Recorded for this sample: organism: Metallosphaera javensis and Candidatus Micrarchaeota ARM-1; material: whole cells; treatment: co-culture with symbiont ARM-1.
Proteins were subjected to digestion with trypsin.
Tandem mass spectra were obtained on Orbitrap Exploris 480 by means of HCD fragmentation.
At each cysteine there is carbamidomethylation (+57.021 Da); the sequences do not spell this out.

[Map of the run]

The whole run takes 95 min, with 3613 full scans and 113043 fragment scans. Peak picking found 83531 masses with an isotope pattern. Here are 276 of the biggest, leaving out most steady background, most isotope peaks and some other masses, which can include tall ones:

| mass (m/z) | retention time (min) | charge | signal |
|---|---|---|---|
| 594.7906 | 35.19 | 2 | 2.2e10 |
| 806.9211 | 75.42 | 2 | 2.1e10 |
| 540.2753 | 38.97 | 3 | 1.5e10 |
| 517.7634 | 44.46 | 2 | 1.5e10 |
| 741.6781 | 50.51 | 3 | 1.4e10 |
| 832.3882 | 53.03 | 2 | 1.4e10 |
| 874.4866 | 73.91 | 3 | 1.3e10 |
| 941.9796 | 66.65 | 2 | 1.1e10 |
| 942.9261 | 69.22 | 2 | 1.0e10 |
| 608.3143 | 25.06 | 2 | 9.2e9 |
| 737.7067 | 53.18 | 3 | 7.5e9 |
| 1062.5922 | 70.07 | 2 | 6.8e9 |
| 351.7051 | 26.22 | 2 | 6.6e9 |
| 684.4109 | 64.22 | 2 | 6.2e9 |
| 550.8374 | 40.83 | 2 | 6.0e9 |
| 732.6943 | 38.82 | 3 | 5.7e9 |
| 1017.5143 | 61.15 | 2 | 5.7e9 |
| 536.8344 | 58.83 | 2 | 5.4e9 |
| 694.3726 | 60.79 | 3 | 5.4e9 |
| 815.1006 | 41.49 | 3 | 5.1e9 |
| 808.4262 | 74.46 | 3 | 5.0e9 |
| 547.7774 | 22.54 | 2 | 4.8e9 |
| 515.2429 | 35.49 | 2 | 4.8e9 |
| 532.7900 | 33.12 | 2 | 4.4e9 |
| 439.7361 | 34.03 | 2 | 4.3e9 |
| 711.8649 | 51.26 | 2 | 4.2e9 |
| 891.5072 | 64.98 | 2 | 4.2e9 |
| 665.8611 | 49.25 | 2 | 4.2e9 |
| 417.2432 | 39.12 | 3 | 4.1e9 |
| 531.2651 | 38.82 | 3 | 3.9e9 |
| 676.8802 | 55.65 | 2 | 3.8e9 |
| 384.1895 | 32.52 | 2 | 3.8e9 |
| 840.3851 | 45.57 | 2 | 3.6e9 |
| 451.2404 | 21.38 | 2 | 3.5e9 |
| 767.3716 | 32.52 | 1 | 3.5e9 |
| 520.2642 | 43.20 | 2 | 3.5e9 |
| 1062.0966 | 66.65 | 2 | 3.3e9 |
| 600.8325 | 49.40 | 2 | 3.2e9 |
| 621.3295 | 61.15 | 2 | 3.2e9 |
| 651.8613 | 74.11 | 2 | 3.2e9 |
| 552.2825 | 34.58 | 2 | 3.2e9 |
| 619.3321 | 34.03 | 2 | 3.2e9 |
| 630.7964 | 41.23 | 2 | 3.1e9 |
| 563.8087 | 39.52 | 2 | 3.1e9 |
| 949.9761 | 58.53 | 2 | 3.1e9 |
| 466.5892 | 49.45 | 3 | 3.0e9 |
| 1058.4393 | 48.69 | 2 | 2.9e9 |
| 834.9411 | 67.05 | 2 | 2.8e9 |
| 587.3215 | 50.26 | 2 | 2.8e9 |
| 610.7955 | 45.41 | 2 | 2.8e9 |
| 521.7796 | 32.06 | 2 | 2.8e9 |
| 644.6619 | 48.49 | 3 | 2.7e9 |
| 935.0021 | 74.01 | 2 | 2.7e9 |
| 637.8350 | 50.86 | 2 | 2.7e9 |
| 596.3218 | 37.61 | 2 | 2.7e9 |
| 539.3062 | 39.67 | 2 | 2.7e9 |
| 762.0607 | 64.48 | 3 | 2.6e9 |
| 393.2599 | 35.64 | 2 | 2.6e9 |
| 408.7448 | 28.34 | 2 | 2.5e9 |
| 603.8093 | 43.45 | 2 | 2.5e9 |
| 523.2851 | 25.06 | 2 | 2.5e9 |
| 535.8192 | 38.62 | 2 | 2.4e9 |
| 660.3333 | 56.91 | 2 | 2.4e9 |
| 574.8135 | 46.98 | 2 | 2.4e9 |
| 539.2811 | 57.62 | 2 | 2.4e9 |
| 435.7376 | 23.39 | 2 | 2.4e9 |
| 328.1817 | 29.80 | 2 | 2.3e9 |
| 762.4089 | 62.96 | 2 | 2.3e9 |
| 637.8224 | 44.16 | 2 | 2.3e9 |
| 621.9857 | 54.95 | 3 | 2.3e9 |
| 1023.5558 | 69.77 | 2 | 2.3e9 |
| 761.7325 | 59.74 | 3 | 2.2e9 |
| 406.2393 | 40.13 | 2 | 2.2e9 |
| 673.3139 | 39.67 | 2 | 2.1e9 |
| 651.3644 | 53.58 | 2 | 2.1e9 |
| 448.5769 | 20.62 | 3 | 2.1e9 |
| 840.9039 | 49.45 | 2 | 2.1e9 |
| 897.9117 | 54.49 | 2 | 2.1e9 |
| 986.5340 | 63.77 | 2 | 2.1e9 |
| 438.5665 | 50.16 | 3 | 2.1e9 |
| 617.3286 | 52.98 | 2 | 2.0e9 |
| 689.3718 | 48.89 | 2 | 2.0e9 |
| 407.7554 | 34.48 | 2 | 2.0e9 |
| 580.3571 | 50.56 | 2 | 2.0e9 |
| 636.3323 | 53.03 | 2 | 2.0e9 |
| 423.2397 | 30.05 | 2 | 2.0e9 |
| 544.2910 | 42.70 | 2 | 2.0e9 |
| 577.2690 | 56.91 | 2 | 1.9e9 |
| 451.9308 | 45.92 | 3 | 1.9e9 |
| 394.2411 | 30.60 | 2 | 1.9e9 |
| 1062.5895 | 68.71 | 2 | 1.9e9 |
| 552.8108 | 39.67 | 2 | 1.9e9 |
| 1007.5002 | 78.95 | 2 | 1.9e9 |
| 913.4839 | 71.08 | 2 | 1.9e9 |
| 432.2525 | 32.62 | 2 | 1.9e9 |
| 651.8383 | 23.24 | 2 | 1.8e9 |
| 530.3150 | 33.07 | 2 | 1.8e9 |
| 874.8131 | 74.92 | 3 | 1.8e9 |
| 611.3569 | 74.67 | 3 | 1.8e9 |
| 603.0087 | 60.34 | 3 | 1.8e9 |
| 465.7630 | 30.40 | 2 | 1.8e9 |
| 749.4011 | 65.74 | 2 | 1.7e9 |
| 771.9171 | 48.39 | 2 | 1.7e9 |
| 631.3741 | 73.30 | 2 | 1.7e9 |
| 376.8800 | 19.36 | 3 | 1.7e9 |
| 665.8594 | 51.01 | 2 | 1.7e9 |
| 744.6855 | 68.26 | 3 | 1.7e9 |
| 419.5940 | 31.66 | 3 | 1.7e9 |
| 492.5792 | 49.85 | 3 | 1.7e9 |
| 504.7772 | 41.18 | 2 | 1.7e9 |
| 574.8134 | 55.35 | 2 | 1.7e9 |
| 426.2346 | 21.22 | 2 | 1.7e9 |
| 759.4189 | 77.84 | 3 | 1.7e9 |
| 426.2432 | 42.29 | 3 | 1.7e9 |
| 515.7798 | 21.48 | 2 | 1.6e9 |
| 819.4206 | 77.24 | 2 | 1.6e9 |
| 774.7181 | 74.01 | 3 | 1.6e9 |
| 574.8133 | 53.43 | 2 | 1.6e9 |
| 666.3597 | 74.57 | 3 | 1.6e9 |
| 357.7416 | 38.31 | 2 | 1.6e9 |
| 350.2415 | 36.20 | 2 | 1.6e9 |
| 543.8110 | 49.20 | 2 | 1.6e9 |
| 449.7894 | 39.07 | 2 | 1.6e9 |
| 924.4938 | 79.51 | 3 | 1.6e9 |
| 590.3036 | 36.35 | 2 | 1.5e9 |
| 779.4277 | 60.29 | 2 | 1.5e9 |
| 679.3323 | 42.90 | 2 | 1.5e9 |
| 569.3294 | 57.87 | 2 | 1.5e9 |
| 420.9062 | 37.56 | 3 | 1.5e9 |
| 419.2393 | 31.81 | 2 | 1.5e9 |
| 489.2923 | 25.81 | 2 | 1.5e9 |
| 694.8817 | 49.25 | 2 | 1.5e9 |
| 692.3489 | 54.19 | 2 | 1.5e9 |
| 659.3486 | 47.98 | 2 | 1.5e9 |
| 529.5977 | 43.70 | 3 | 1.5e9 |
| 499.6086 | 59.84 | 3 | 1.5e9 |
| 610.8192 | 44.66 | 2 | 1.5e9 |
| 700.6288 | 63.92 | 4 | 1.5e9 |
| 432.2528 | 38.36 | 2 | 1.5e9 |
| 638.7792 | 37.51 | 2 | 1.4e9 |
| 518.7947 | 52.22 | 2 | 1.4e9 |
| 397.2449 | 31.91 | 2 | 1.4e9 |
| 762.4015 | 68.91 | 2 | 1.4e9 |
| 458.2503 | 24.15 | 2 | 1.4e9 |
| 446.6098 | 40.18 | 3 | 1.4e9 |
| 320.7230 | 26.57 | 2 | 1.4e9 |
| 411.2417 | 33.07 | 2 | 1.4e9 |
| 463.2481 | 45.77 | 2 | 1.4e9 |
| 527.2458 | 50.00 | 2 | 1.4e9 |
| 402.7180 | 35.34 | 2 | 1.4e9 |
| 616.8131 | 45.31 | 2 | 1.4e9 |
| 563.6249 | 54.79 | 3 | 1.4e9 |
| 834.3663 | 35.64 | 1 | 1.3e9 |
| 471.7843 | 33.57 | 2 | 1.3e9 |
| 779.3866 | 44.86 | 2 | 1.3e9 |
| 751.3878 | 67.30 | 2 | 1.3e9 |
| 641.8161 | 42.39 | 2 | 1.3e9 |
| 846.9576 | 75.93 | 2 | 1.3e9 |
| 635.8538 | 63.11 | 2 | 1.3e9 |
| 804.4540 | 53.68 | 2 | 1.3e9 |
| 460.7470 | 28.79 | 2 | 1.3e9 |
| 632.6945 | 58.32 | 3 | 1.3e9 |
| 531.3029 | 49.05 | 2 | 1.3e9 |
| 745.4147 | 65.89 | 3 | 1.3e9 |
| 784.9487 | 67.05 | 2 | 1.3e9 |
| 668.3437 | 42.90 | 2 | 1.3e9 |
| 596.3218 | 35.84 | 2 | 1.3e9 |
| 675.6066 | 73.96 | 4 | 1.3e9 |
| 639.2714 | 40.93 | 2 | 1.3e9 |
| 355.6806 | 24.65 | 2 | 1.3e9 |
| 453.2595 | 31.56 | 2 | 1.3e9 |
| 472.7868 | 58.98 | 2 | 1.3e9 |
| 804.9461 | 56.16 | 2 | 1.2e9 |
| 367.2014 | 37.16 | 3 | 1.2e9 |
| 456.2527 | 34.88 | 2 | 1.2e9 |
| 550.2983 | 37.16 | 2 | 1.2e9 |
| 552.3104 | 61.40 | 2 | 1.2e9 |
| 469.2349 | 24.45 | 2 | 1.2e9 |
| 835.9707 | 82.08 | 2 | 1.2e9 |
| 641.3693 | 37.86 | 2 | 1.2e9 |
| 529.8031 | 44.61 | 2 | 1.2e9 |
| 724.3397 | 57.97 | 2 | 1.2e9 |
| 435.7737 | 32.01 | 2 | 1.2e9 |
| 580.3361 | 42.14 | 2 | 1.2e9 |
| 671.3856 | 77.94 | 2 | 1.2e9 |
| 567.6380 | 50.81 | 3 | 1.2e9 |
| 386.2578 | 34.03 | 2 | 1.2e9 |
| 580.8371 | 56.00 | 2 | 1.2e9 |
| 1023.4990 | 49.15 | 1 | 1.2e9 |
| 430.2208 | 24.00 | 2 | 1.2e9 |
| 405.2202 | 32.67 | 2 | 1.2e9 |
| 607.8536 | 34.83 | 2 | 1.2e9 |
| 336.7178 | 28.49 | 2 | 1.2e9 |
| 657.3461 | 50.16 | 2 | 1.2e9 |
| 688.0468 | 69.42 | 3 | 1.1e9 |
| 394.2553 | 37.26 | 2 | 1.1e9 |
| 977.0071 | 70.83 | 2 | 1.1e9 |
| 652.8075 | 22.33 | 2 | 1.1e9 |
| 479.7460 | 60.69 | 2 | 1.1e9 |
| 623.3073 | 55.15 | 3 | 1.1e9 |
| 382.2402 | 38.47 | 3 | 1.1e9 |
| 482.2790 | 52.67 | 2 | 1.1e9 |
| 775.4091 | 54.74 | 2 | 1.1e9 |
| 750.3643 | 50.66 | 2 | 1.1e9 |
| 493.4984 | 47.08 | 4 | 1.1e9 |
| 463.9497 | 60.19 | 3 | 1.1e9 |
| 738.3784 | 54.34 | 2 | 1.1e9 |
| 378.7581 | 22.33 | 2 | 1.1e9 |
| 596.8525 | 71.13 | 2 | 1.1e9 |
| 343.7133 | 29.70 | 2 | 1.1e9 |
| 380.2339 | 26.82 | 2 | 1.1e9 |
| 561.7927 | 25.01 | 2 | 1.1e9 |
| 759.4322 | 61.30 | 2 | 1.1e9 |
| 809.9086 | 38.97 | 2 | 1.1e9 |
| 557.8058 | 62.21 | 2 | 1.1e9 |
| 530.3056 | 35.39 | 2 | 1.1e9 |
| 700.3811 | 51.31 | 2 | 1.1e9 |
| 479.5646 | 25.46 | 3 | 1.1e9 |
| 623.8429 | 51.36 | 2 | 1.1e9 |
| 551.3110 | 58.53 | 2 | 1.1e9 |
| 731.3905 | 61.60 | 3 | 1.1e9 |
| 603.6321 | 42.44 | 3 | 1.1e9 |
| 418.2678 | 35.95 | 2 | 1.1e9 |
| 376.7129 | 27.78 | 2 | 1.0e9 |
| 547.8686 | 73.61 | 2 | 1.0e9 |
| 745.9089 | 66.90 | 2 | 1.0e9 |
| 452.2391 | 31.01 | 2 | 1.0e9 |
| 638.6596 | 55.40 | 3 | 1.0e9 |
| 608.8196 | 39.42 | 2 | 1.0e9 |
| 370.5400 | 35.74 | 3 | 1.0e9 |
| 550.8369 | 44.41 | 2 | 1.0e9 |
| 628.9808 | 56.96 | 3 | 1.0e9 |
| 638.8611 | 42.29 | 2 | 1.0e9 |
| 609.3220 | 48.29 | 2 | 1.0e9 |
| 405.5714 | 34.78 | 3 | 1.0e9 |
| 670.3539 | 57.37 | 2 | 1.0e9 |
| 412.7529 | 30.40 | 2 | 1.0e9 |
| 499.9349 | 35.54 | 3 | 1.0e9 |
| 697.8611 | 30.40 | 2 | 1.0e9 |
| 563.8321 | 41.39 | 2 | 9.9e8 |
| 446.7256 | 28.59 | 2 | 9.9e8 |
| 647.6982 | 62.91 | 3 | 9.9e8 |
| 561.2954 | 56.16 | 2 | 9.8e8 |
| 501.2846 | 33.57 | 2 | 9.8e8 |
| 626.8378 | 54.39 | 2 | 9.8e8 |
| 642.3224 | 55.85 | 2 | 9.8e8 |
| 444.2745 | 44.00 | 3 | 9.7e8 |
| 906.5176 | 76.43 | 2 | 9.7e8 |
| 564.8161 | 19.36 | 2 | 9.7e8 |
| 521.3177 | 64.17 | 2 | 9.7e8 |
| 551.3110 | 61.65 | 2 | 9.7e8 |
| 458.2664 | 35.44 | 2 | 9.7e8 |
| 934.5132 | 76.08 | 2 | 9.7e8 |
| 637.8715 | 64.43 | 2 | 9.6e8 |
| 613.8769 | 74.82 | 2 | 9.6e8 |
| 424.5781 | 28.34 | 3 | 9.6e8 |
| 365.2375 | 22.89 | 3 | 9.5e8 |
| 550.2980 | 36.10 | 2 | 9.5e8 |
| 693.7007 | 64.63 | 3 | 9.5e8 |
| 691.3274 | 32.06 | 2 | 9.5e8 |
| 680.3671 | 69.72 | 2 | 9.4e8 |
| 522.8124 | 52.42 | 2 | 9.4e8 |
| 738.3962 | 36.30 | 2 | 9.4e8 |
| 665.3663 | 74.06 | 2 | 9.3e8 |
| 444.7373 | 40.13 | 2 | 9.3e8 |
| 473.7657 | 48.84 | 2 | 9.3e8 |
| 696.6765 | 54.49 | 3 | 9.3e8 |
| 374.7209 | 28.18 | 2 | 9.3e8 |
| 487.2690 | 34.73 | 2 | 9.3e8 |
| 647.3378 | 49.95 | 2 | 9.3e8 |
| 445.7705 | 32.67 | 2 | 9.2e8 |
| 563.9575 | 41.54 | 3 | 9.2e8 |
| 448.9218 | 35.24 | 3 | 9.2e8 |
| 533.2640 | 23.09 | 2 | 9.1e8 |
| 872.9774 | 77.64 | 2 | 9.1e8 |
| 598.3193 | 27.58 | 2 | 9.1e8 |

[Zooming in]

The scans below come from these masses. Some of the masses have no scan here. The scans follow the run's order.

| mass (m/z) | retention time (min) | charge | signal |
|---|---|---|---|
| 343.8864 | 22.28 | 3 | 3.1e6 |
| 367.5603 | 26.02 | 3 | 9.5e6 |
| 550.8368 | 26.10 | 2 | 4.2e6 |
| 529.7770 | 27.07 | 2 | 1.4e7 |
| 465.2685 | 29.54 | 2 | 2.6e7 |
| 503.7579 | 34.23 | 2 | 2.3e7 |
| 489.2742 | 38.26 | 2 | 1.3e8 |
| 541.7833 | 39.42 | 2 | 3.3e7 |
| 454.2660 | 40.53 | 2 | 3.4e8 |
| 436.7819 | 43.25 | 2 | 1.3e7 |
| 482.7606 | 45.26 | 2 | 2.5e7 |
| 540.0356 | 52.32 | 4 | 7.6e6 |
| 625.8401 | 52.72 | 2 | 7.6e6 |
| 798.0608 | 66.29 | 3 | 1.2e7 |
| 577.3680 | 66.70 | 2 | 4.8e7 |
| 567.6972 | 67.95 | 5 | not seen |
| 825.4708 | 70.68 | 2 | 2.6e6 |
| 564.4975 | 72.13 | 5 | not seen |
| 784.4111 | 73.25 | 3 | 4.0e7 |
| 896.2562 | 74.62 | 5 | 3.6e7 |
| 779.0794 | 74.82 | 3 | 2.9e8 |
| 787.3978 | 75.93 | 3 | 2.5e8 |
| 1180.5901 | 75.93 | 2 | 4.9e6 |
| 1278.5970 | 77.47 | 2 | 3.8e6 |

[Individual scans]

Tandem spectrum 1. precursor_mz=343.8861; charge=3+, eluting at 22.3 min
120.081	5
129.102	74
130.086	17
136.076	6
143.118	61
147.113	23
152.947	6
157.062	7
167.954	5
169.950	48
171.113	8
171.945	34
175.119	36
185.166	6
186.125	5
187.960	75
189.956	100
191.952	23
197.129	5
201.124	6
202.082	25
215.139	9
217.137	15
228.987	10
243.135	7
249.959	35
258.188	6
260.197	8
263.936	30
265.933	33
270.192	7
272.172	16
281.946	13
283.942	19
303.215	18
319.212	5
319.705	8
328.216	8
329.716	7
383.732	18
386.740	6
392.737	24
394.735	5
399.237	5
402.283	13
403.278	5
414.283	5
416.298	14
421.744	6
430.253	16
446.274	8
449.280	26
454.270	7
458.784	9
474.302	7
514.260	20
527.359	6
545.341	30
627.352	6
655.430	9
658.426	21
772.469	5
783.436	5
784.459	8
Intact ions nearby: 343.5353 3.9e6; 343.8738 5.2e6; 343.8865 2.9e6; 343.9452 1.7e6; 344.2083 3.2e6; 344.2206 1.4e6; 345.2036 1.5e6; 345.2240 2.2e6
Matched peaks: 129.102 y1-H2O+ | 130.086 y1-NH3+ | 147.113 y1+ | 215.139 a2+ | 243.135 b2+ | 303.215 y2+ | 329.716 y5++ | 416.298 y3+ | 545.341 y4+ | 658.426 y5+
Possible identities:
1) ELKLELRK as its M+1 isotope (more likely than not)

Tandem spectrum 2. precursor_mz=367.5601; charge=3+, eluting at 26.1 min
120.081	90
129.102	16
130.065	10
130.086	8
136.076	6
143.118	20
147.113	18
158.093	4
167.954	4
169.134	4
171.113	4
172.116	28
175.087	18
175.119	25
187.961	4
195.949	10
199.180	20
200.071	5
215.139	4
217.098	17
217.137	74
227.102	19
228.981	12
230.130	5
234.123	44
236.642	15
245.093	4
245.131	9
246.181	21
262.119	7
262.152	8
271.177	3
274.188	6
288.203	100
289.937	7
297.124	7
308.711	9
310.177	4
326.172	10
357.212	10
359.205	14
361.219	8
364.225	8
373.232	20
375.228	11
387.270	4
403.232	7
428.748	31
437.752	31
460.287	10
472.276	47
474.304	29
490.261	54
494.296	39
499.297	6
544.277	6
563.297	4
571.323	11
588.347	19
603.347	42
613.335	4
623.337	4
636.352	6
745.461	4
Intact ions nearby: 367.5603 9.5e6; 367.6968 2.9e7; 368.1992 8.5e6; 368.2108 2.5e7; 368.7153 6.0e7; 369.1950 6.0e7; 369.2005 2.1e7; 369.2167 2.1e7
Matched peaks: 158.093 y1-NH3+ | 175.119 y1+ | 199.180 a2+ | 262.152 y2+ | 308.711 y5++ | 364.225 y6-H2O++ | 373.232 y6++ | 428.748 y7-H2O++ | 437.752 y7++ | 474.304 y4+ | 494.296 y8++ | 745.461 y6+
Possible identities:
1) LIEEK[+14.0157]VISR (highly likely)

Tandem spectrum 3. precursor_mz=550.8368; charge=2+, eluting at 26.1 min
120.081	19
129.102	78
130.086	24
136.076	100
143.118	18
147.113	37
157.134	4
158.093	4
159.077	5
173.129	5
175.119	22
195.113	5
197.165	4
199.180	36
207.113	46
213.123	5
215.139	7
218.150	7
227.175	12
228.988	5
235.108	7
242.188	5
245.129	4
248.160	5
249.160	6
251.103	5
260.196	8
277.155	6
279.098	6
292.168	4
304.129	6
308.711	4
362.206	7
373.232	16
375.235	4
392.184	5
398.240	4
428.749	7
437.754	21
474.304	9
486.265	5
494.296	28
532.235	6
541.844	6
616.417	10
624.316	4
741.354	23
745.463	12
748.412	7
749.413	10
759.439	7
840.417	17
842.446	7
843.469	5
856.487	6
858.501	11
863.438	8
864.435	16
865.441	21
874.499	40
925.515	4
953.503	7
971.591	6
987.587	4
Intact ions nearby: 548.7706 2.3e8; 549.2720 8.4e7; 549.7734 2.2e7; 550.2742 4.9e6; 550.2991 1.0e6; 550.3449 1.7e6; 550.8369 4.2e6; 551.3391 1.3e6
The same neutral mass as scan 2, at another charge and at about the same time. Shared peaks include that scan's y1+, y4+, y5++, y6+, y6++, y7++ and y8++.
Matched peaks: 158.093 y1-NH3+ | 175.119 y1+ | 199.180 a2+ | 227.175 b2+ | 308.711 y5++ | 373.232 y6++ | 375.235 y3+ | 428.749 y7-H2O++ | 437.754 y7++ | 474.304 y4+ | 494.296 y8++ | 616.417 y5+ | 745.463 y6+ | 856.487 y7-H2O+ | 874.499 y7+ | 987.587 y8+
Possible identities:
1) LIEEK[+14.0157]VISR (highly likely)

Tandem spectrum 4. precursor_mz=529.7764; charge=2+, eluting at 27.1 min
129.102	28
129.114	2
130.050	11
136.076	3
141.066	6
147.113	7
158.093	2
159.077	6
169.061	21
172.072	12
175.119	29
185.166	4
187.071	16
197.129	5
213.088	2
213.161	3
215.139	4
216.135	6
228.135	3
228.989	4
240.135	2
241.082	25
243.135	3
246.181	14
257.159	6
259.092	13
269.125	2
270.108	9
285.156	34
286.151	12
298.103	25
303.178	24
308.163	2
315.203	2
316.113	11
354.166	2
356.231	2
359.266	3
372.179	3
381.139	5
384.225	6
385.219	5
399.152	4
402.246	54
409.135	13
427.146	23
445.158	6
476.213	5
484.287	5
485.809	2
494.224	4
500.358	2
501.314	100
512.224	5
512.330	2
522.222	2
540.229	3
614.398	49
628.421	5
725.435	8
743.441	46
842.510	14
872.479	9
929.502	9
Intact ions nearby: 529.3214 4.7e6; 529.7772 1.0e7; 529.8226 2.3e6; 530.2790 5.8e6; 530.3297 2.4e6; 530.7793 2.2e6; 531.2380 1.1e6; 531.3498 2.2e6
Matched peaks: 129.114 immonium R | 158.093 y1-NH3+ | 159.077 a2+ | 169.061 b2-H2O+ | 175.119 y1+ | 185.166 internal IV-CO | 187.071 b2+ | 213.161 internal IV | 215.139 internal EI-CO | 228.135 internal VQ | 241.082 internal EE-H2O | 243.135 internal EI | 259.092 internal EE | 286.151 y2-NH3+ | 298.103 b3-H2O+ | 303.178 y2+ | 316.113 b3+ | 354.166 internal EEI-H2O | 372.179 internal EEI | 385.219 y3-NH3+ | 402.246 y3+ | 427.146 b4-H2O+ | 445.158 b4+ | 484.287 y4-NH3+ | 501.314 y4+ | 540.229 b5-H2O+ | 614.398 y5+ | 725.435 y6-H2O+ | 743.441 y6+ | 872.479 y7+ | 929.502 y8+
Possible identities:
1) EGEEIVVQR (about even)
2) EGEEVIVQR (less likely)

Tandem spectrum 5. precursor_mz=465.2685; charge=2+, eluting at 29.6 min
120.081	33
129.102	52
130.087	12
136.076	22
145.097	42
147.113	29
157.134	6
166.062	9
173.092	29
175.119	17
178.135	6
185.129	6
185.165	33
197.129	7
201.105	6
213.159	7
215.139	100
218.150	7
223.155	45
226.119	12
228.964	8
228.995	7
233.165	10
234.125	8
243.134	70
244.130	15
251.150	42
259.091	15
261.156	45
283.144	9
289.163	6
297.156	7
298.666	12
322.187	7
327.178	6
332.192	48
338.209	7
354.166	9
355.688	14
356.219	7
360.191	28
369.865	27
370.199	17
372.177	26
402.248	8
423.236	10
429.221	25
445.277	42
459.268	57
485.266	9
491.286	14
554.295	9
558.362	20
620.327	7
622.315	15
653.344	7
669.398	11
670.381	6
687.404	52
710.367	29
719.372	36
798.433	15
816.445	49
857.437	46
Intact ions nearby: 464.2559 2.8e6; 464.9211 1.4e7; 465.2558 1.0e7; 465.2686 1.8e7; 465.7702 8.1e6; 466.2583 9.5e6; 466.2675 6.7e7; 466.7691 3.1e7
Matched peaks: 129.102 y1-H2O+ | 130.087 y1-NH3+ | 147.113 y1+ | 215.139 a2+ | 243.134 b2+ | 244.130 y2-NH3+ | 261.156 y2+ | 332.192 y3+ | 338.209 internal IEI-H2O | 354.166 b3-H2O+ | 356.219 internal IEI | 372.177 b3+ | 445.277 y4+ | 485.266 b4+ | 558.362 y5+ | 669.398 y6-H2O+ | 670.381 y6-NH3+ | 687.404 y6+
Possible identities:
1) EIEILANK (more likely than not)
2) IEEILANK (less likely)
Probable second peptide in the scan: TALHIFGGHGLNR/3 at m/z 464.92, with 173.092 b2+ | 175.119 y1+ | 289.163 y2+ | 402.248 y3+ | 423.236 b4+ | 459.268 y4+ | 653.344 y6+ | 710.367 y7+ | 857.437 y8+

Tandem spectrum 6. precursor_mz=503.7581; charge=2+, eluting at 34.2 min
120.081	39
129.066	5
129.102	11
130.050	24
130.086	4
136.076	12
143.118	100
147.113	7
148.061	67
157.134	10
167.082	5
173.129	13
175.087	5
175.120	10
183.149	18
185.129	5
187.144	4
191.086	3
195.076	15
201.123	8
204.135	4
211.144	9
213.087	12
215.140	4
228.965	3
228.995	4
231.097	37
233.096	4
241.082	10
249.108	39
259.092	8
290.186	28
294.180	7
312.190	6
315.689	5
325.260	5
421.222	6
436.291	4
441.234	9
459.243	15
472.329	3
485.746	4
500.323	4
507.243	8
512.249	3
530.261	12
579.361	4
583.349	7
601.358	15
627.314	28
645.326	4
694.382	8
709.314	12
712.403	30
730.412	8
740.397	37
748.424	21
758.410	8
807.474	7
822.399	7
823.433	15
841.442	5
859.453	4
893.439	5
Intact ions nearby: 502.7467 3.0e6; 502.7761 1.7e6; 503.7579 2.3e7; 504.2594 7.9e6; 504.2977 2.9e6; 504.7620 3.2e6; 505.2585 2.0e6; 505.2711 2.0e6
Matched peaks: 120.081 immonium F | 130.050 y1-H2O+ | 148.061 y1+ | 183.149 internal PL-CO | 187.144 internal LT-CO | 211.144 internal PL | 215.140 internal LT | 231.097 a2+ | 241.082 b2-H2O+ | 249.108 y2+ | 259.092 b2+ | 290.186 internal FK[+14.0157] | 294.180 internal PLT-H2O | 312.190 internal PLT | 421.222 b7-H2O++ | 441.234 y4-H2O+ | 459.243 y4+ | 500.323 internal FK[+14.0157]PL | 530.261 b4-H2O+ | 583.349 y5-H2O+ | 601.358 y5+ | 627.314 b5-H2O+ | 645.326 b5+ | 730.412 y6-H2O+ | 740.397 b6-H2O+ | 748.424 y6+ | 758.410 b6+ | 841.442 b7-H2O+ | 859.453 b7+
Possible identities:
1) EEFK[+14.0157]PLTE (highly likely)

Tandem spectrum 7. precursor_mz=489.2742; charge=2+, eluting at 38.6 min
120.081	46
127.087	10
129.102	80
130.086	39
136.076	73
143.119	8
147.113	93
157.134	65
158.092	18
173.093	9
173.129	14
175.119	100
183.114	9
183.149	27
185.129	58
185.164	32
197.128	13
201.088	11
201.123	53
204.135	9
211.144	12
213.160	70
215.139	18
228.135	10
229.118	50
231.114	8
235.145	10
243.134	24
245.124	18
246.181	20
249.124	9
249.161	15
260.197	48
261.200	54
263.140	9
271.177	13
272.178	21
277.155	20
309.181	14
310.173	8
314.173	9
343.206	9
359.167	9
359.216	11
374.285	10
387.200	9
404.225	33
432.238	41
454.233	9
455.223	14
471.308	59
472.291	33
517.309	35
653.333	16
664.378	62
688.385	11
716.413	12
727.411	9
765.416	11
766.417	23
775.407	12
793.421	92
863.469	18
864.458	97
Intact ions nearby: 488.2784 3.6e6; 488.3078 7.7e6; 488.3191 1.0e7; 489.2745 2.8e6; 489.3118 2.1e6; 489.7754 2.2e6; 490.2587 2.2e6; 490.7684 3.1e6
Matched peaks: 120.081 immonium F | 157.134 a2+ | 158.092 y1-NH3+ | 175.119 y1+ | 185.129 b2+ | 314.173 b3+ | 387.200 y3-NH3+ | 404.225 y3+ | 517.309 y4+ | 664.378 y5+ | 775.407 y6-H2O+ | 793.421 y6+ | 864.458 y7+
Possible identities:
1) IAEFLTQR (almost certain)

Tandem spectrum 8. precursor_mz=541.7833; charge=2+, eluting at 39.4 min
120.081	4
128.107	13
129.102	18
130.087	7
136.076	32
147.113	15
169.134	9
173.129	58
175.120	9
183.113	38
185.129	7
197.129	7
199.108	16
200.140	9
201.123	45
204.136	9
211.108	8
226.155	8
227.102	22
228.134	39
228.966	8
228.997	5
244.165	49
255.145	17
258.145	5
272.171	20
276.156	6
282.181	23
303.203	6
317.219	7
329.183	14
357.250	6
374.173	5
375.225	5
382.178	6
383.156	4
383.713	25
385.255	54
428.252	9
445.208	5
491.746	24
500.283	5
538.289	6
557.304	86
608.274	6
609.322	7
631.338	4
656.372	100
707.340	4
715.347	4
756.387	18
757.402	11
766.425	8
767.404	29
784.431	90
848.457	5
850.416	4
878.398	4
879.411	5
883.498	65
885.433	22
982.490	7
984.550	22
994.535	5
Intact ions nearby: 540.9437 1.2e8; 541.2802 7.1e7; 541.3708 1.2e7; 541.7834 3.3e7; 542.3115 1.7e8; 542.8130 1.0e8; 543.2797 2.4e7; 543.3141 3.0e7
Matched peaks: 120.081 immonium F | 129.102 y1-H2O+ | 130.087 y1-NH3+ | 136.076 immonium Y | 147.113 y1+ | 169.134 a2+ | 197.129 b2+ | 258.145 y2-H2O+ | 276.156 y2+ | 375.225 y3+ | 491.746 y8++ | 538.289 y4+ | 609.322 y5+ | 707.340 b6+ | 756.387 y6+ | 885.433 y7+ | 982.490 y8+
Possible identities:
1) VPEFAYVEK as its M+1 isotope (highly likely)

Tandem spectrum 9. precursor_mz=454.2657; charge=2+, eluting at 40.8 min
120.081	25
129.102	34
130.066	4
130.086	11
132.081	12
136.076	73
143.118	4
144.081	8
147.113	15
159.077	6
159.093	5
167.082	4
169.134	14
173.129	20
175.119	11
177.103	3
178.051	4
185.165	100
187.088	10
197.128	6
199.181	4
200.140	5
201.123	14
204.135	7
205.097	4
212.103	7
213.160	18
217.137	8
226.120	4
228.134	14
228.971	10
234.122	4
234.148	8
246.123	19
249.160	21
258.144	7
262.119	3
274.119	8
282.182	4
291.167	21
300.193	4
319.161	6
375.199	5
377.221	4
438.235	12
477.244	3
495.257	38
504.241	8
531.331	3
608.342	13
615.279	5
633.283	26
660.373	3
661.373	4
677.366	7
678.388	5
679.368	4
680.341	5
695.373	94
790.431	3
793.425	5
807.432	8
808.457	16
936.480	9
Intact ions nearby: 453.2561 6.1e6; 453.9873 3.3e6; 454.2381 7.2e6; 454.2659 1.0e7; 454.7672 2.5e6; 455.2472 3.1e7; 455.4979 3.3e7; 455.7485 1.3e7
Matched peaks: 120.081 immonium F | 129.102 y1-H2O+ | 130.086 y1-NH3+ | 147.113 y1+ | 185.165 a2+ | 213.160 b2+ | 282.182 b3-H2O+ | 300.193 b3+ | 608.342 y5+ | 660.373 b6+ | 677.366 y6-H2O+ | 695.373 y6+ | 808.457 y7+
Possible identities:
1) VLSVFNTK (more likely than not)

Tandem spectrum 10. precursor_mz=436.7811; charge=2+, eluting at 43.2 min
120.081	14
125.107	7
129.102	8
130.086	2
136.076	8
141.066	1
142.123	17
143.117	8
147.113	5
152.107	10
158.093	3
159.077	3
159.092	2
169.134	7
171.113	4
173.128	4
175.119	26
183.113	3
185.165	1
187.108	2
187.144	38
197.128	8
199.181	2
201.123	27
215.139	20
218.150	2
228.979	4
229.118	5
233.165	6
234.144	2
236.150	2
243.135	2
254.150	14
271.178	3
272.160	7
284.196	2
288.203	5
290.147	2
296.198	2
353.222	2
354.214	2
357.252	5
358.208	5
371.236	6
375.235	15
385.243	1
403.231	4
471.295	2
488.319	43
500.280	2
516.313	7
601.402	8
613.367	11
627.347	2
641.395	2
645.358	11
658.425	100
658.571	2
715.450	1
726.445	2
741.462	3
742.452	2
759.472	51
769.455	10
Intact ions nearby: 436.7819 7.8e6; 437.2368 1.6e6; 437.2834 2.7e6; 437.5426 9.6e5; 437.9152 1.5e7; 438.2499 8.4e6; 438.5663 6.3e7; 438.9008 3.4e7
Matched peaks: 141.066 internal TG-H2O | 143.117 internal GI-CO | 158.093 y1-NH3+ | 159.077 internal TG | 171.113 internal GI | 173.128 internal IS-CO | 175.119 y1+ | 183.113 internal IS-H2O | 187.144 a2+ | 197.128 b2-H2O+ | 201.123 internal IS | 215.139 b2+ | 236.150 y4-NH3++ | 254.150 b3-H2O+ | 271.178 y2-NH3+ | 272.160 b3+ | 284.196 internal GII | 288.203 y2+ | 357.252 a4+ | 358.208 y3-NH3+ | 371.236 y7-H2O++ | 375.235 y3+ | 385.243 b4+ | 471.295 y4-NH3+ | 488.319 y4+ | 601.402 y5+ | 641.395 y6-NH3+ | 658.425 y6+ | 741.462 y7-H2O+ | 742.452 y7-NH3+ | 759.472 y7+
Possible identities:
1) LTGIISIR (almost certain)

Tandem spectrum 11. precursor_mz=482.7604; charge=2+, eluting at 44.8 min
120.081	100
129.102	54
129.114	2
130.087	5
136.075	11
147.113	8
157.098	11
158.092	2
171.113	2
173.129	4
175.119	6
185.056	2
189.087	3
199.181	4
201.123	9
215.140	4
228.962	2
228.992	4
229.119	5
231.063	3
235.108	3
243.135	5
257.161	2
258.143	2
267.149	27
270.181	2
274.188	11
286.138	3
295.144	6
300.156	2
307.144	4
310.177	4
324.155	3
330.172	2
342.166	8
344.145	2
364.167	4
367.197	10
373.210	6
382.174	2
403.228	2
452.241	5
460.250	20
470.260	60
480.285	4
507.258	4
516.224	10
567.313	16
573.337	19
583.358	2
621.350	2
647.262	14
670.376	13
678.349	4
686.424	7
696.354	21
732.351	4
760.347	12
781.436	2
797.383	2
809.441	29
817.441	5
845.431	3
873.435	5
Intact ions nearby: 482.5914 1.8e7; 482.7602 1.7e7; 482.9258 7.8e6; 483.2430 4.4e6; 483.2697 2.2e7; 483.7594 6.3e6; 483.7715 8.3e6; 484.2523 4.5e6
Matched peaks: 120.081 immonium F | 129.102 y1-H2O+ | 130.087 y1-NH3+ | 147.113 y1+ | 258.143 y2-H2O+ | 267.149 a2+ | 295.144 b2+ | 324.155 internal PPE | 364.167 b3-H2O+ | 373.210 y3+ | 382.174 b3+ | 470.260 y4+ | 670.376 y6+ | 817.441 y7+
Possible identities:
1) FFSLPPEK (almost certain)

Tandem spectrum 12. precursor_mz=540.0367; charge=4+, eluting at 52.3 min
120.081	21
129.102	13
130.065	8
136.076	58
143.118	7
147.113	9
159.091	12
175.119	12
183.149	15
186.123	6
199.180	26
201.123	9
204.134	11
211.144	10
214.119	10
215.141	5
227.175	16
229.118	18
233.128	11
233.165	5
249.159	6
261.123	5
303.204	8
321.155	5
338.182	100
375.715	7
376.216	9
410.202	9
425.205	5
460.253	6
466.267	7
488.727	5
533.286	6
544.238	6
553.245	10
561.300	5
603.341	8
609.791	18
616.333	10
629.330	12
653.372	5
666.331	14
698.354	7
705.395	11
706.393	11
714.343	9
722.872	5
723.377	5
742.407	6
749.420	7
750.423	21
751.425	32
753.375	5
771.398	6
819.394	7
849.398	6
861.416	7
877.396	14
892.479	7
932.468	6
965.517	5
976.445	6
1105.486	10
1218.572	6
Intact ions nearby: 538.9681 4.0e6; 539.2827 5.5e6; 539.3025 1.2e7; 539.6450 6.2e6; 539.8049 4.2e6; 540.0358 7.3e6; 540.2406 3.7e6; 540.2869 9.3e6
Matched peaks: none
Possible identities: no reliable match

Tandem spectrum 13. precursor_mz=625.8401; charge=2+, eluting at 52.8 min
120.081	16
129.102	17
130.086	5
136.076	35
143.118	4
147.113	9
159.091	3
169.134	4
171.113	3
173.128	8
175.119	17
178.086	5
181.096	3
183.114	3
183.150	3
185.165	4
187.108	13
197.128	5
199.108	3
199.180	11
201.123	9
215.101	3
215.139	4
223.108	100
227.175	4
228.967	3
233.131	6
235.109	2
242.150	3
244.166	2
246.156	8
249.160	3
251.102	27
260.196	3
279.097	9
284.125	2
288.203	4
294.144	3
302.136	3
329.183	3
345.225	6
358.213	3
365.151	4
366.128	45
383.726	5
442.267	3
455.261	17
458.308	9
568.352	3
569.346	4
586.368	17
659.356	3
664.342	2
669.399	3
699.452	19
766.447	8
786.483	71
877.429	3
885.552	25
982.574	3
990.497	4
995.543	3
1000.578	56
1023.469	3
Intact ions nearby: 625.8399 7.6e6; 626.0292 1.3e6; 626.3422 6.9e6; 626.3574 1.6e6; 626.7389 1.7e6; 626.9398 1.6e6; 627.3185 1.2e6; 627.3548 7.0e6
Matched peaks: 136.076 immonium Y | 143.118 internal VA-CO | 171.113 internal VA | 173.128 internal SL-CO | 175.119 y1+ | 183.114 internal SL-H2O | 187.108 internal VS | 201.123 internal SL | 215.101 internal DV | 223.108 a2+ | 242.150 internal LQ | 246.156 y2+ | 251.102 b2+ | 279.097 internal YD | 284.125 internal DVS-H2O | 302.136 internal DVS | 329.183 internal SLQ | 345.225 y3+ | 366.128 b3+ | 442.267 internal SLQL | 458.308 y4+ | 569.346 y5-NH3+ | 586.368 y5+ | 699.452 y6+ | 786.483 y7+ | 885.552 y8+ | 982.574 y9-H2O+ | 1000.578 y9+
Possible identities:
1) SYDVSLQLVAR (almost certain)

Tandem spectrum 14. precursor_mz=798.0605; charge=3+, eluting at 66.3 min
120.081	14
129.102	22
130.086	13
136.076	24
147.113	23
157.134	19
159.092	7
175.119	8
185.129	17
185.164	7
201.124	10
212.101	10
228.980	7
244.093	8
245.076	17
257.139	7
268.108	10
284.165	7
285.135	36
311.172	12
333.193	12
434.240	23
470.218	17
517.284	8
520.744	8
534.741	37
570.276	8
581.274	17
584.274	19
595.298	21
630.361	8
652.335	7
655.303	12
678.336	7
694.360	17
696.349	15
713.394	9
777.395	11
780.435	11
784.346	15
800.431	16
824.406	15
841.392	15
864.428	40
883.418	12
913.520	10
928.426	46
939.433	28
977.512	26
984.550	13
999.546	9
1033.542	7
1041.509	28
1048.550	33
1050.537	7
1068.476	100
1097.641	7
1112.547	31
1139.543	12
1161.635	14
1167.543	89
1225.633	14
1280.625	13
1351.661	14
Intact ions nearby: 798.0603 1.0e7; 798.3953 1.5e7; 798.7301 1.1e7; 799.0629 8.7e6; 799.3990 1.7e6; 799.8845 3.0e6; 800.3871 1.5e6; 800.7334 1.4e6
Matched peaks: 120.081 immonium F | 129.102 y1-H2O+ | 130.086 y1-NH3+ | 147.113 y1+ | 157.134 internal IA-CO | 159.092 immonium W | 185.129 internal IA | 201.124 internal VT | 212.101 internal PN | 244.093 internal QD | 245.076 internal DE | 257.139 a2+ | 285.135 b2+ | 311.172 internal PNV | 333.193 y2+ | 434.240 y3+ | 470.218 b8++ | 534.741 b9++ | 581.274 y4+ | 584.274 b10++ | 595.298 b5+ | 630.361 y5-CH4SO+ | 655.303 internal PNVTQD | 678.336 b6-H2O+ | 694.360 y5+ | 696.349 b6+ | 777.395 y6-CH4SO+ | 824.406 b7+ | 841.392 y6+ | 864.428 y7-CH4SO+ | 928.426 y7+ | 939.433 b8+ | 977.512 y8-CH4SO+ | 1041.509 y8+ | 1048.550 y9-CH4SO+ | 1068.476 b9+ | 1112.547 y9+ | 1139.543 a10+ | 1161.635 y10-CH4SO+ | 1167.543 b10+ | 1225.633 y10+ | 1280.625 b11+ | 1351.661 b12+
Possible identities:
1) FHPNVTQDEVIALSM[+15.9949]IM[+15.9949]TWK (almost certain)

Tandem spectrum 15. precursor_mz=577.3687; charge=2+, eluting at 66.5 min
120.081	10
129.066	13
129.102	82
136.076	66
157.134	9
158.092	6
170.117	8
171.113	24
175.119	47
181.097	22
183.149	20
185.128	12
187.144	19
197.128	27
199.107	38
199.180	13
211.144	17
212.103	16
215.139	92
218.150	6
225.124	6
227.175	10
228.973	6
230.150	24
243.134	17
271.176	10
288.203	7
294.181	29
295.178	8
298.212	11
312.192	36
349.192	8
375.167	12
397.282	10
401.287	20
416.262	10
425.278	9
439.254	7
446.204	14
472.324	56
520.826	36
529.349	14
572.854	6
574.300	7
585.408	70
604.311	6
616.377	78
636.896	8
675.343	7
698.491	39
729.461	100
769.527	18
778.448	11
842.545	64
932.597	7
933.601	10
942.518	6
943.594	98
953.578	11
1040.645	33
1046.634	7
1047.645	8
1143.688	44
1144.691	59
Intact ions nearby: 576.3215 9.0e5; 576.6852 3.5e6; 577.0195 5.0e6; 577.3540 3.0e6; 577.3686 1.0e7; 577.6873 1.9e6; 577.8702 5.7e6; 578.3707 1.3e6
Matched peaks: 158.092 y1-NH3+ | 175.119 y1+ | 183.149 a2+ | 211.144 b2+ | 294.181 b3-H2O+ | 312.192 b3+ | 397.282 a4+ | 416.262 y3+ | 425.278 b4+ | 520.826 y9++ | 529.349 y4+ | 616.377 y5+ | 729.461 y6+ | 842.545 y7+ | 943.594 y8+ | 1040.645 y9+
Possible identities:
1) IPTIISLIQR (almost certain)

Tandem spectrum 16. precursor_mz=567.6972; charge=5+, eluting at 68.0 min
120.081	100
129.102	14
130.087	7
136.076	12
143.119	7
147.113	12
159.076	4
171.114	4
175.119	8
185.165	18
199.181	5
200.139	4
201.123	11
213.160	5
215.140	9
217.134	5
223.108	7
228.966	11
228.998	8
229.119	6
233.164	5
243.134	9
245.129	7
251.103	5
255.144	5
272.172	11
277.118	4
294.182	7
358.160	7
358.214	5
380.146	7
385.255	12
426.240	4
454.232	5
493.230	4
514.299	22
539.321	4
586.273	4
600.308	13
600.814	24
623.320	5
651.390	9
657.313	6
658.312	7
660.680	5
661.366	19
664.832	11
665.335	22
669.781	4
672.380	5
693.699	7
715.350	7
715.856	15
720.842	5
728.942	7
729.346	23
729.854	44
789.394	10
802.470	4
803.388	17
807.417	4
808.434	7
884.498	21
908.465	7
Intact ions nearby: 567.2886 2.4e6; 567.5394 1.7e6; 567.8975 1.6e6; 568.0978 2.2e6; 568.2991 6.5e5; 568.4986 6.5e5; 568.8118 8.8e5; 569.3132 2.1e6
Matched peaks: 120.081 immonium F | 129.102 y1-H2O+ | 130.087 y1-NH3+ | 147.113 y1+ | 215.140 a2+ | 243.134 b2+ | 294.182 y2+ | 358.160 b3+ | 358.214 internal IPF | 586.273 b5+ | 651.390 y5+ | 657.313 b6+ | 660.680 y17+++ | 693.699 y18+++
Possible identities:
1) LEDLDAVVLTHAHLDHSGM[+15.9949]IPFLFK (highly likely)

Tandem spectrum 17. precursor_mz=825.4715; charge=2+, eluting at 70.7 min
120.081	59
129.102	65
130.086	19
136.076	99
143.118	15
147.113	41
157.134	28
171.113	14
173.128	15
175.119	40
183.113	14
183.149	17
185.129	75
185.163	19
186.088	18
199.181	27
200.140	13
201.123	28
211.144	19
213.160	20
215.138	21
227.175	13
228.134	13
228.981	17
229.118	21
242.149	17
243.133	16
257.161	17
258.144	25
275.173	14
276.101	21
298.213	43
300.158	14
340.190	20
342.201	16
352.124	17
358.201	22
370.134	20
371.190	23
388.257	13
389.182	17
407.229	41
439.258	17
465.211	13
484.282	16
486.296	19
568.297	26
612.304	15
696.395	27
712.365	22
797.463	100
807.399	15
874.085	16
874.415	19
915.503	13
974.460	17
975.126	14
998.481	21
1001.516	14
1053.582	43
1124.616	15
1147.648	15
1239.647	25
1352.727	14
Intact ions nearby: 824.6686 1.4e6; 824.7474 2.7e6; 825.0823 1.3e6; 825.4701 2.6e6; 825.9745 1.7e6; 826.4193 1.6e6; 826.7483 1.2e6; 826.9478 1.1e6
Matched peaks: 157.134 a2+ | 185.129 b2+ | 243.133 y2-H2O+ | 298.213 b3+ | 300.158 internal IDA | 340.190 y3-H2O+ | 342.201 internal LID | 358.201 y3+ | 439.258 internal PLEV | 486.296 y4+ | 568.297 internal PLEVE | 696.395 y6-H2O+ | 1053.582 y9+ | 1124.616 y10+ | 1239.647 y11+ | 1352.727 y12+
Possible identities:
1) IALIDAPLEVEKPEL (almost certain)

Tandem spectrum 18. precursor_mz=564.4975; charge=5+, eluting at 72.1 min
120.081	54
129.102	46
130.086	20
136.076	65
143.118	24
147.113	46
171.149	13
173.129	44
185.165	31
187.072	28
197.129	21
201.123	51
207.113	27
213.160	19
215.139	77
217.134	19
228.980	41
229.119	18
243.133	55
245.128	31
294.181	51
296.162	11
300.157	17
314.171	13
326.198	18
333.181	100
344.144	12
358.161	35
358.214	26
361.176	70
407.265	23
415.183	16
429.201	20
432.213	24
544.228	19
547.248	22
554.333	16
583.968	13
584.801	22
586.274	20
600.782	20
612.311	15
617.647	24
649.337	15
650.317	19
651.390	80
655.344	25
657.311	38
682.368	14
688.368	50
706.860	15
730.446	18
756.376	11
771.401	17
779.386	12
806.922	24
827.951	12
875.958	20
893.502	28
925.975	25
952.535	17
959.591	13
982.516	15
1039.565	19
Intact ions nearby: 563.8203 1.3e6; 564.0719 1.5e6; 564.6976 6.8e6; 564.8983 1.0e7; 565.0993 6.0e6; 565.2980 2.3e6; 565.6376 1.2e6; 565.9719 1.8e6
Against scan 16, the neutral mass is about 16.00 Da lighter. Recurring here: scan 16's b2+, b3+, b5+, b6+, y1+, y2+ and y5+. Moved by the same mass, divided by the ion's charge: that scan's y17+++ to 655.344, y18+++ to 688.368.
Matched peaks: 120.081 immonium F | 129.102 y1-H2O+ | 130.086 y1-NH3+ | 147.113 y1+ | 185.165 internal VL-CO | 187.072 internal DA | 201.123 internal DL-CO | 213.160 internal VL | 215.139 a2+ | 217.134 internal PF-CO | 229.119 internal DL | 243.133 b2+ | 245.128 internal PF | 294.181 y2+ | 300.157 internal LDA | 326.198 y5++ | 344.144 internal DLD | 358.161 b3+ | 358.214 internal IPF | 407.265 y3+ | 415.183 internal DLDA | 554.333 y4+ | 583.968 y15+++ | 586.274 b5+ | 617.647 y16+++ | 651.390 y5+ | 655.344 y17+++ | 657.311 b6+ | 688.368 y18+++ | 756.376 b7+ | 771.401 y13++ | 806.922 y14++ | 925.975 y16++ | 952.535 y8+ | 982.516 y17++ | 1039.565 y9+
Possible identities:
1) LEDLDAVVLTHAHLDHSGMIPFLFK (almost certain)

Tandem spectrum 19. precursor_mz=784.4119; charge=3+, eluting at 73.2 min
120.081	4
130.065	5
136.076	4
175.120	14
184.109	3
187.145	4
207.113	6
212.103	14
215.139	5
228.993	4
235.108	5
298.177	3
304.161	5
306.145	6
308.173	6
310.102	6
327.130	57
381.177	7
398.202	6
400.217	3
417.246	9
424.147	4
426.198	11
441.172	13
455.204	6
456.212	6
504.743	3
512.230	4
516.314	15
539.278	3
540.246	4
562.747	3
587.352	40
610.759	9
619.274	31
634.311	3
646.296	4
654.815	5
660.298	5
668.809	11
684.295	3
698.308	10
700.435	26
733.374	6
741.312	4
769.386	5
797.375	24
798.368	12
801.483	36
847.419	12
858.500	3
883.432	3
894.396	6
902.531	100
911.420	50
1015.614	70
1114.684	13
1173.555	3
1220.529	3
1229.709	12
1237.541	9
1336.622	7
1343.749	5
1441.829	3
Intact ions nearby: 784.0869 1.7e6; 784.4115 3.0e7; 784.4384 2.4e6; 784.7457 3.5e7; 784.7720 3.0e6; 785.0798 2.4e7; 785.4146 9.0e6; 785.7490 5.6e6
Matched peaks: 175.120 y1+ | 184.109 internal NP-CO | 187.145 internal IT-CO | 212.103 internal NP | 215.139 internal IT | 304.161 y2+ | 308.173 b3+ | 327.130 internal PND | 400.217 y3-NH3+ | 417.246 y3+ | 426.198 internal PNDV | 441.172 internal NPND | 455.204 b4+ | 456.212 b8++ | 504.743 b9++ | 512.230 b5+ | 516.314 y4+ | 539.278 internal PNDVI | 587.352 y5+ | 610.759 b11-NH3++ | 619.274 b11++ | 634.311 b6-CH4SO+ | 660.298 b12-NH3++ | 668.809 b12++ | 698.308 b6+ | 700.435 y6+ | 733.374 b7-CH4SO+ | 769.386 a7+ | 797.375 b7+ | 801.483 y7+ | 847.419 b8-CH4SO+ | 894.396 b8-NH3+ | 902.531 y8+ | 911.420 b8+ | 1015.614 y9+ | 1114.684 y10+ | 1229.709 y11+ | 1237.541 b11+ | 1336.622 b12+ | 1343.749 y12+
Possible identities:
1) IGHM[+15.9949]GWVNPNDVITTIAVLER (almost certain)

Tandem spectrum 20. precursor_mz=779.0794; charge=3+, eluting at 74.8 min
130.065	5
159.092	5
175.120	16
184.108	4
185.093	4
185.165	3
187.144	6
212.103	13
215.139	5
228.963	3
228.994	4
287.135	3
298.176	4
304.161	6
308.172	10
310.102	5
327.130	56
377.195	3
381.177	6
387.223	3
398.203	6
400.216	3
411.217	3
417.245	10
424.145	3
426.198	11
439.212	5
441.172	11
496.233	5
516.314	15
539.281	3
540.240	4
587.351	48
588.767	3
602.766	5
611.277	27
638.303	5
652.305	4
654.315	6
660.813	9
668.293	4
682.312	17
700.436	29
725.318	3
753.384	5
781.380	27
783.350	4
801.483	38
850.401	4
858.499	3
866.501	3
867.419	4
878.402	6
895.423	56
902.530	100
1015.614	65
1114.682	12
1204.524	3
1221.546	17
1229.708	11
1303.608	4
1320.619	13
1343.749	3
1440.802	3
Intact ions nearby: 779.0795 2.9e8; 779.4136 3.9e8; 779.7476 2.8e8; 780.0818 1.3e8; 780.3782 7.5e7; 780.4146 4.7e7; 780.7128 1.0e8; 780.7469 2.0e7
Compared with scan 19, this peptide measures about 16.00 Da lighter. Recurring here: scan 19's y5+, y6+, y7+, y8+, y9+, y10+, y11+ and y12+. Shifted by that mass: scan 19's b4+ to 439.212, b5+ to 496.233, b6+ to 682.312, b7+ to 781.380, b8+ to 895.423.
Matched peaks: 159.092 immonium W | 175.120 y1+ | 184.108 internal NP-CO | 187.144 internal IT-CO | 212.103 internal NP | 215.139 internal IT | 287.135 y2-NH3+ | 304.161 y2+ | 308.172 b3+ | 327.130 internal PND | 387.223 internal TTIA | 400.216 y3-NH3+ | 411.217 a4+ | 417.245 y3+ | 426.198 internal PNDV | 439.212 b4+ | 441.172 internal NPND | 496.233 b5+ | 516.314 y4+ | 539.281 internal PNDVI | 587.351 y5+ | 602.766 b11-NH3++ | 611.277 b11++ | 654.315 a6+ | 660.813 b12++ | 682.312 b6+ | 700.436 y6+ | 753.384 a7+ | 781.380 b7+ | 801.483 y7+ | 878.402 b8-NH3+ | 895.423 b8+ | 902.530 y8+ | 1015.614 y9+ | 1114.682 y10+ | 1204.524 b11-NH3+ | 1221.546 b11+ | 1229.708 y11+ | 1320.619 b12+ | 1343.749 y12+ | 1440.802 y13+
Possible identities:
1) IGHMGWVNPNDVITTIAVLER (almost certain)

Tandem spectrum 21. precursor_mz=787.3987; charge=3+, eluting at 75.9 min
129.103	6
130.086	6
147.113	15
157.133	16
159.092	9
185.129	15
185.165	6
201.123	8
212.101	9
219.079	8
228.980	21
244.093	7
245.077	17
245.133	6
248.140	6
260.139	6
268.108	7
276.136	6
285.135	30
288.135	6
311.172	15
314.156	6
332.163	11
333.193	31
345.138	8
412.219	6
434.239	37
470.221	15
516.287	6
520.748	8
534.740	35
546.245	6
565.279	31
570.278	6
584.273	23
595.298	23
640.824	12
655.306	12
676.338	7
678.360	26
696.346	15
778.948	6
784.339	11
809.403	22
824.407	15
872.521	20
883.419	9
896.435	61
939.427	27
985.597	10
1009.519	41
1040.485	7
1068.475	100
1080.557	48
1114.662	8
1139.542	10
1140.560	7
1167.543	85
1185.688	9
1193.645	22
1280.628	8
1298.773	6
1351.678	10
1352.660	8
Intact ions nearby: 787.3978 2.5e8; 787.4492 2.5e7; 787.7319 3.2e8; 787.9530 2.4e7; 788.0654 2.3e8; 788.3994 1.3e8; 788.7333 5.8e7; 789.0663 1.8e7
Against scan 14, this peptide measures about 31.99 Da lighter. Recurring here: that scan's b9+, b9++, b10+, b10++, b11+, y1+, y2+ and y3+. Shifted by that mass: that scan's y6+ to 809.403, y7+ to 896.435, y8+ to 1009.519, y9+ to 1080.557, y10+ to 1193.645.
Matched peaks: 129.103 y1-H2O+ | 130.086 y1-NH3+ | 147.113 y1+ | 157.133 internal IA-CO | 159.092 immonium W | 185.129 internal IA | 201.123 internal VT | 212.101 internal PN | 219.079 internal SM | 244.093 internal QD | 245.077 internal DE | 245.133 internal MI | 260.139 internal TW-CO | 285.135 b2+ | 288.135 internal TW | 311.172 internal PNV | 332.163 internal LSM | 333.193 y2+ | 345.138 internal TQD | 412.219 internal PNVT | 434.239 y3+ | 470.221 b8++ | 534.740 b9++ | 565.279 y4+ | 584.273 b10++ | 595.298 b5+ | 640.824 b11++ | 655.306 internal PNVTQD | 676.338 b12++ | 678.360 y5+ | 696.346 b6+ | 809.403 y6+ | 824.407 b7+ | 896.435 y7+ | 939.427 b8+ | 1009.519 y8+ | 1040.485 a9+ | 1068.475 b9+ | 1080.557 y9+ | 1139.542 a10+ | 1167.543 b10+ | 1193.645 y10+ | 1280.628 b11+
Possible identities:
1) FHPNVTQDEVIALSMIMTWK (almost certain)
Probable second peptide in the scan: QFLAELGVELISVR/2 at m/z 787.45, with 276.136 b2+ | 872.521 y8+ | 985.597 y9+ | 1185.688 y11+ | 1298.773 y12+

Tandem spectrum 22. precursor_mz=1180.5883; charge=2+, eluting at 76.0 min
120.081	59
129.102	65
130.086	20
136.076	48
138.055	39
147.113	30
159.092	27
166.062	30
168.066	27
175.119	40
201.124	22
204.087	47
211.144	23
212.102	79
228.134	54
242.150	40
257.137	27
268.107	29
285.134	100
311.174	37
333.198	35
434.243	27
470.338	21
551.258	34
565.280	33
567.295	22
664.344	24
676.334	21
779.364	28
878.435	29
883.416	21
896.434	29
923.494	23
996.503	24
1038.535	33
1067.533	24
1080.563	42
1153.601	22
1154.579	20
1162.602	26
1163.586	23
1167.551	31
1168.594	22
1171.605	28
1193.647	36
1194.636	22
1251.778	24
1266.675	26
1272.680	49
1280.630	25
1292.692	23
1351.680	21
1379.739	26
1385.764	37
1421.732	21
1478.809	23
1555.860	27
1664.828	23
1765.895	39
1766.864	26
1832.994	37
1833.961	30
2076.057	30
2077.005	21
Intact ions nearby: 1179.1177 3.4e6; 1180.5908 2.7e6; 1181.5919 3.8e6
Same neutral mass as scan 21, at another charge and at about the same time. Recurring here: that scan's b12++, y1+, y2+, y3+, y4+, y7+, y9+ and y10+.
Matched peaks: 120.081 immonium F | 129.102 y1-H2O+ | 130.086 y1-NH3+ | 147.113 y1+ | 159.092 immonium W | 257.137 a2+ | 285.134 b2+ | 311.174 internal PNV | 333.198 y2+ | 434.243 y3+ | 565.280 y4+ | 676.334 b12++ | 878.435 y7-H2O+ | 896.434 y7+ | 1038.535 y18++ | 1080.563 y9+ | 1167.551 b10+ | 1171.605 parent-H2O++ | 1193.647 y10+ | 1280.630 b11+ | 1292.692 y11+ | 1351.680 b12+ | 1421.732 y12+ | 1664.828 y14+ | 1765.895 y15+ | 2076.057 y18+
Possible identities:
1) FHPNVTQDEVIALSMIMTWK (almost certain)

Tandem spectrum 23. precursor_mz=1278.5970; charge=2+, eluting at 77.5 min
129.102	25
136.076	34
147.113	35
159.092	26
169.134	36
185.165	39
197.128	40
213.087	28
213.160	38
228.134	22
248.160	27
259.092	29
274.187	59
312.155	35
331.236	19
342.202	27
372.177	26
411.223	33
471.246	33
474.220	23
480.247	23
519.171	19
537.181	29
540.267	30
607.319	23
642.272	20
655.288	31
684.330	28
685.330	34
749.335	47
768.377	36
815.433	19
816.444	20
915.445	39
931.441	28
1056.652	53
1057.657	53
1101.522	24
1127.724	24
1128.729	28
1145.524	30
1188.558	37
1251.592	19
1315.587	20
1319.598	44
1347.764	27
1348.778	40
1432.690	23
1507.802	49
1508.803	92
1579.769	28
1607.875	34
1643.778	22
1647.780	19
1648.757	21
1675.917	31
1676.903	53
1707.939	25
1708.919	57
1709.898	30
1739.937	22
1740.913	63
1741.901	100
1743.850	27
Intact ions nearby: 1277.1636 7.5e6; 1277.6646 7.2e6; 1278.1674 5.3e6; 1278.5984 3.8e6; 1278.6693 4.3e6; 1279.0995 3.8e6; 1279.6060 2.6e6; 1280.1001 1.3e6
Matched peaks: 129.102 y1-H2O+ | 136.076 immonium Y | 147.113 y1+ | 159.092 immonium W | 169.134 a2+ | 197.128 b2+ | 248.160 y2+ | 312.155 internal PDV | 411.223 y3+ | 480.247 b5+ | 540.267 y4+ | 642.272 internal PDVNTD | 655.288 y5+ | 768.377 y6+ | 915.445 y7+ | 1101.522 y8+ | 1188.558 y9+ | 1319.598 y10+ | 1432.690 y11+ | 1647.780 y13+
Possible identities:
1) VPAPDVNTDSQIMSWFLDEYTK (almost certain)

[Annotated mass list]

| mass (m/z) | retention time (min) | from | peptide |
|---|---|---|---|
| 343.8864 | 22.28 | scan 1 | ELKLELRK as its M+1 isotope (uncertain) |
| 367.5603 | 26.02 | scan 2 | LIEEK[+14.0157]VISR |
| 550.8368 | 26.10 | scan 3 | LIEEK[+14.0157]VISR |
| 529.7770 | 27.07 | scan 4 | EGEEIVVQR (uncertain) |
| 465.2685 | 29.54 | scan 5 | EIEILANK (uncertain) |
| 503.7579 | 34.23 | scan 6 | EEFK[+14.0157]PLTE |
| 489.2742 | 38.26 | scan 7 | IAEFLTQR |
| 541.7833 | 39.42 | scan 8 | VPEFAYVEK as its M+1 isotope |
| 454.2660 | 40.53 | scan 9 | VLSVFNTK (uncertain) |
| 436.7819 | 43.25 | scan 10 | LTGIISIR |
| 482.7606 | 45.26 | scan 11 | FFSLPPEK |
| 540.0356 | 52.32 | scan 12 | not assigned |
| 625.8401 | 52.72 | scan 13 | SYDVSLQLVAR |
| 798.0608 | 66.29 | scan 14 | FHPNVTQDEVIALSM[+15.9949]IM[+15.9949]TWK |
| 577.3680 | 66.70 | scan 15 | IPTIISLIQR |
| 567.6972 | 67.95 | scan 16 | LEDLDAVVLTHAHLDHSGM[+15.9949]IPFLFK |
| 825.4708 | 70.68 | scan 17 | IALIDAPLEVEKPEL |
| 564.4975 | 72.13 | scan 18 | LEDLDAVVLTHAHLDHSGMIPFLFK |
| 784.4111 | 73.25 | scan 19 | IGHM[+15.9949]GWVNPNDVITTIAVLER |
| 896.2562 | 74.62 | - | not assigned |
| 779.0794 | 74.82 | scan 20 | IGHMGWVNPNDVITTIAVLER |
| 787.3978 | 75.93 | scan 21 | FHPNVTQDEVIALSMIMTWK |
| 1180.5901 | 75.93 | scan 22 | FHPNVTQDEVIALSMIMTWK |
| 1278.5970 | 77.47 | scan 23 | VPAPDVNTDSQIMSWFLDEYTK |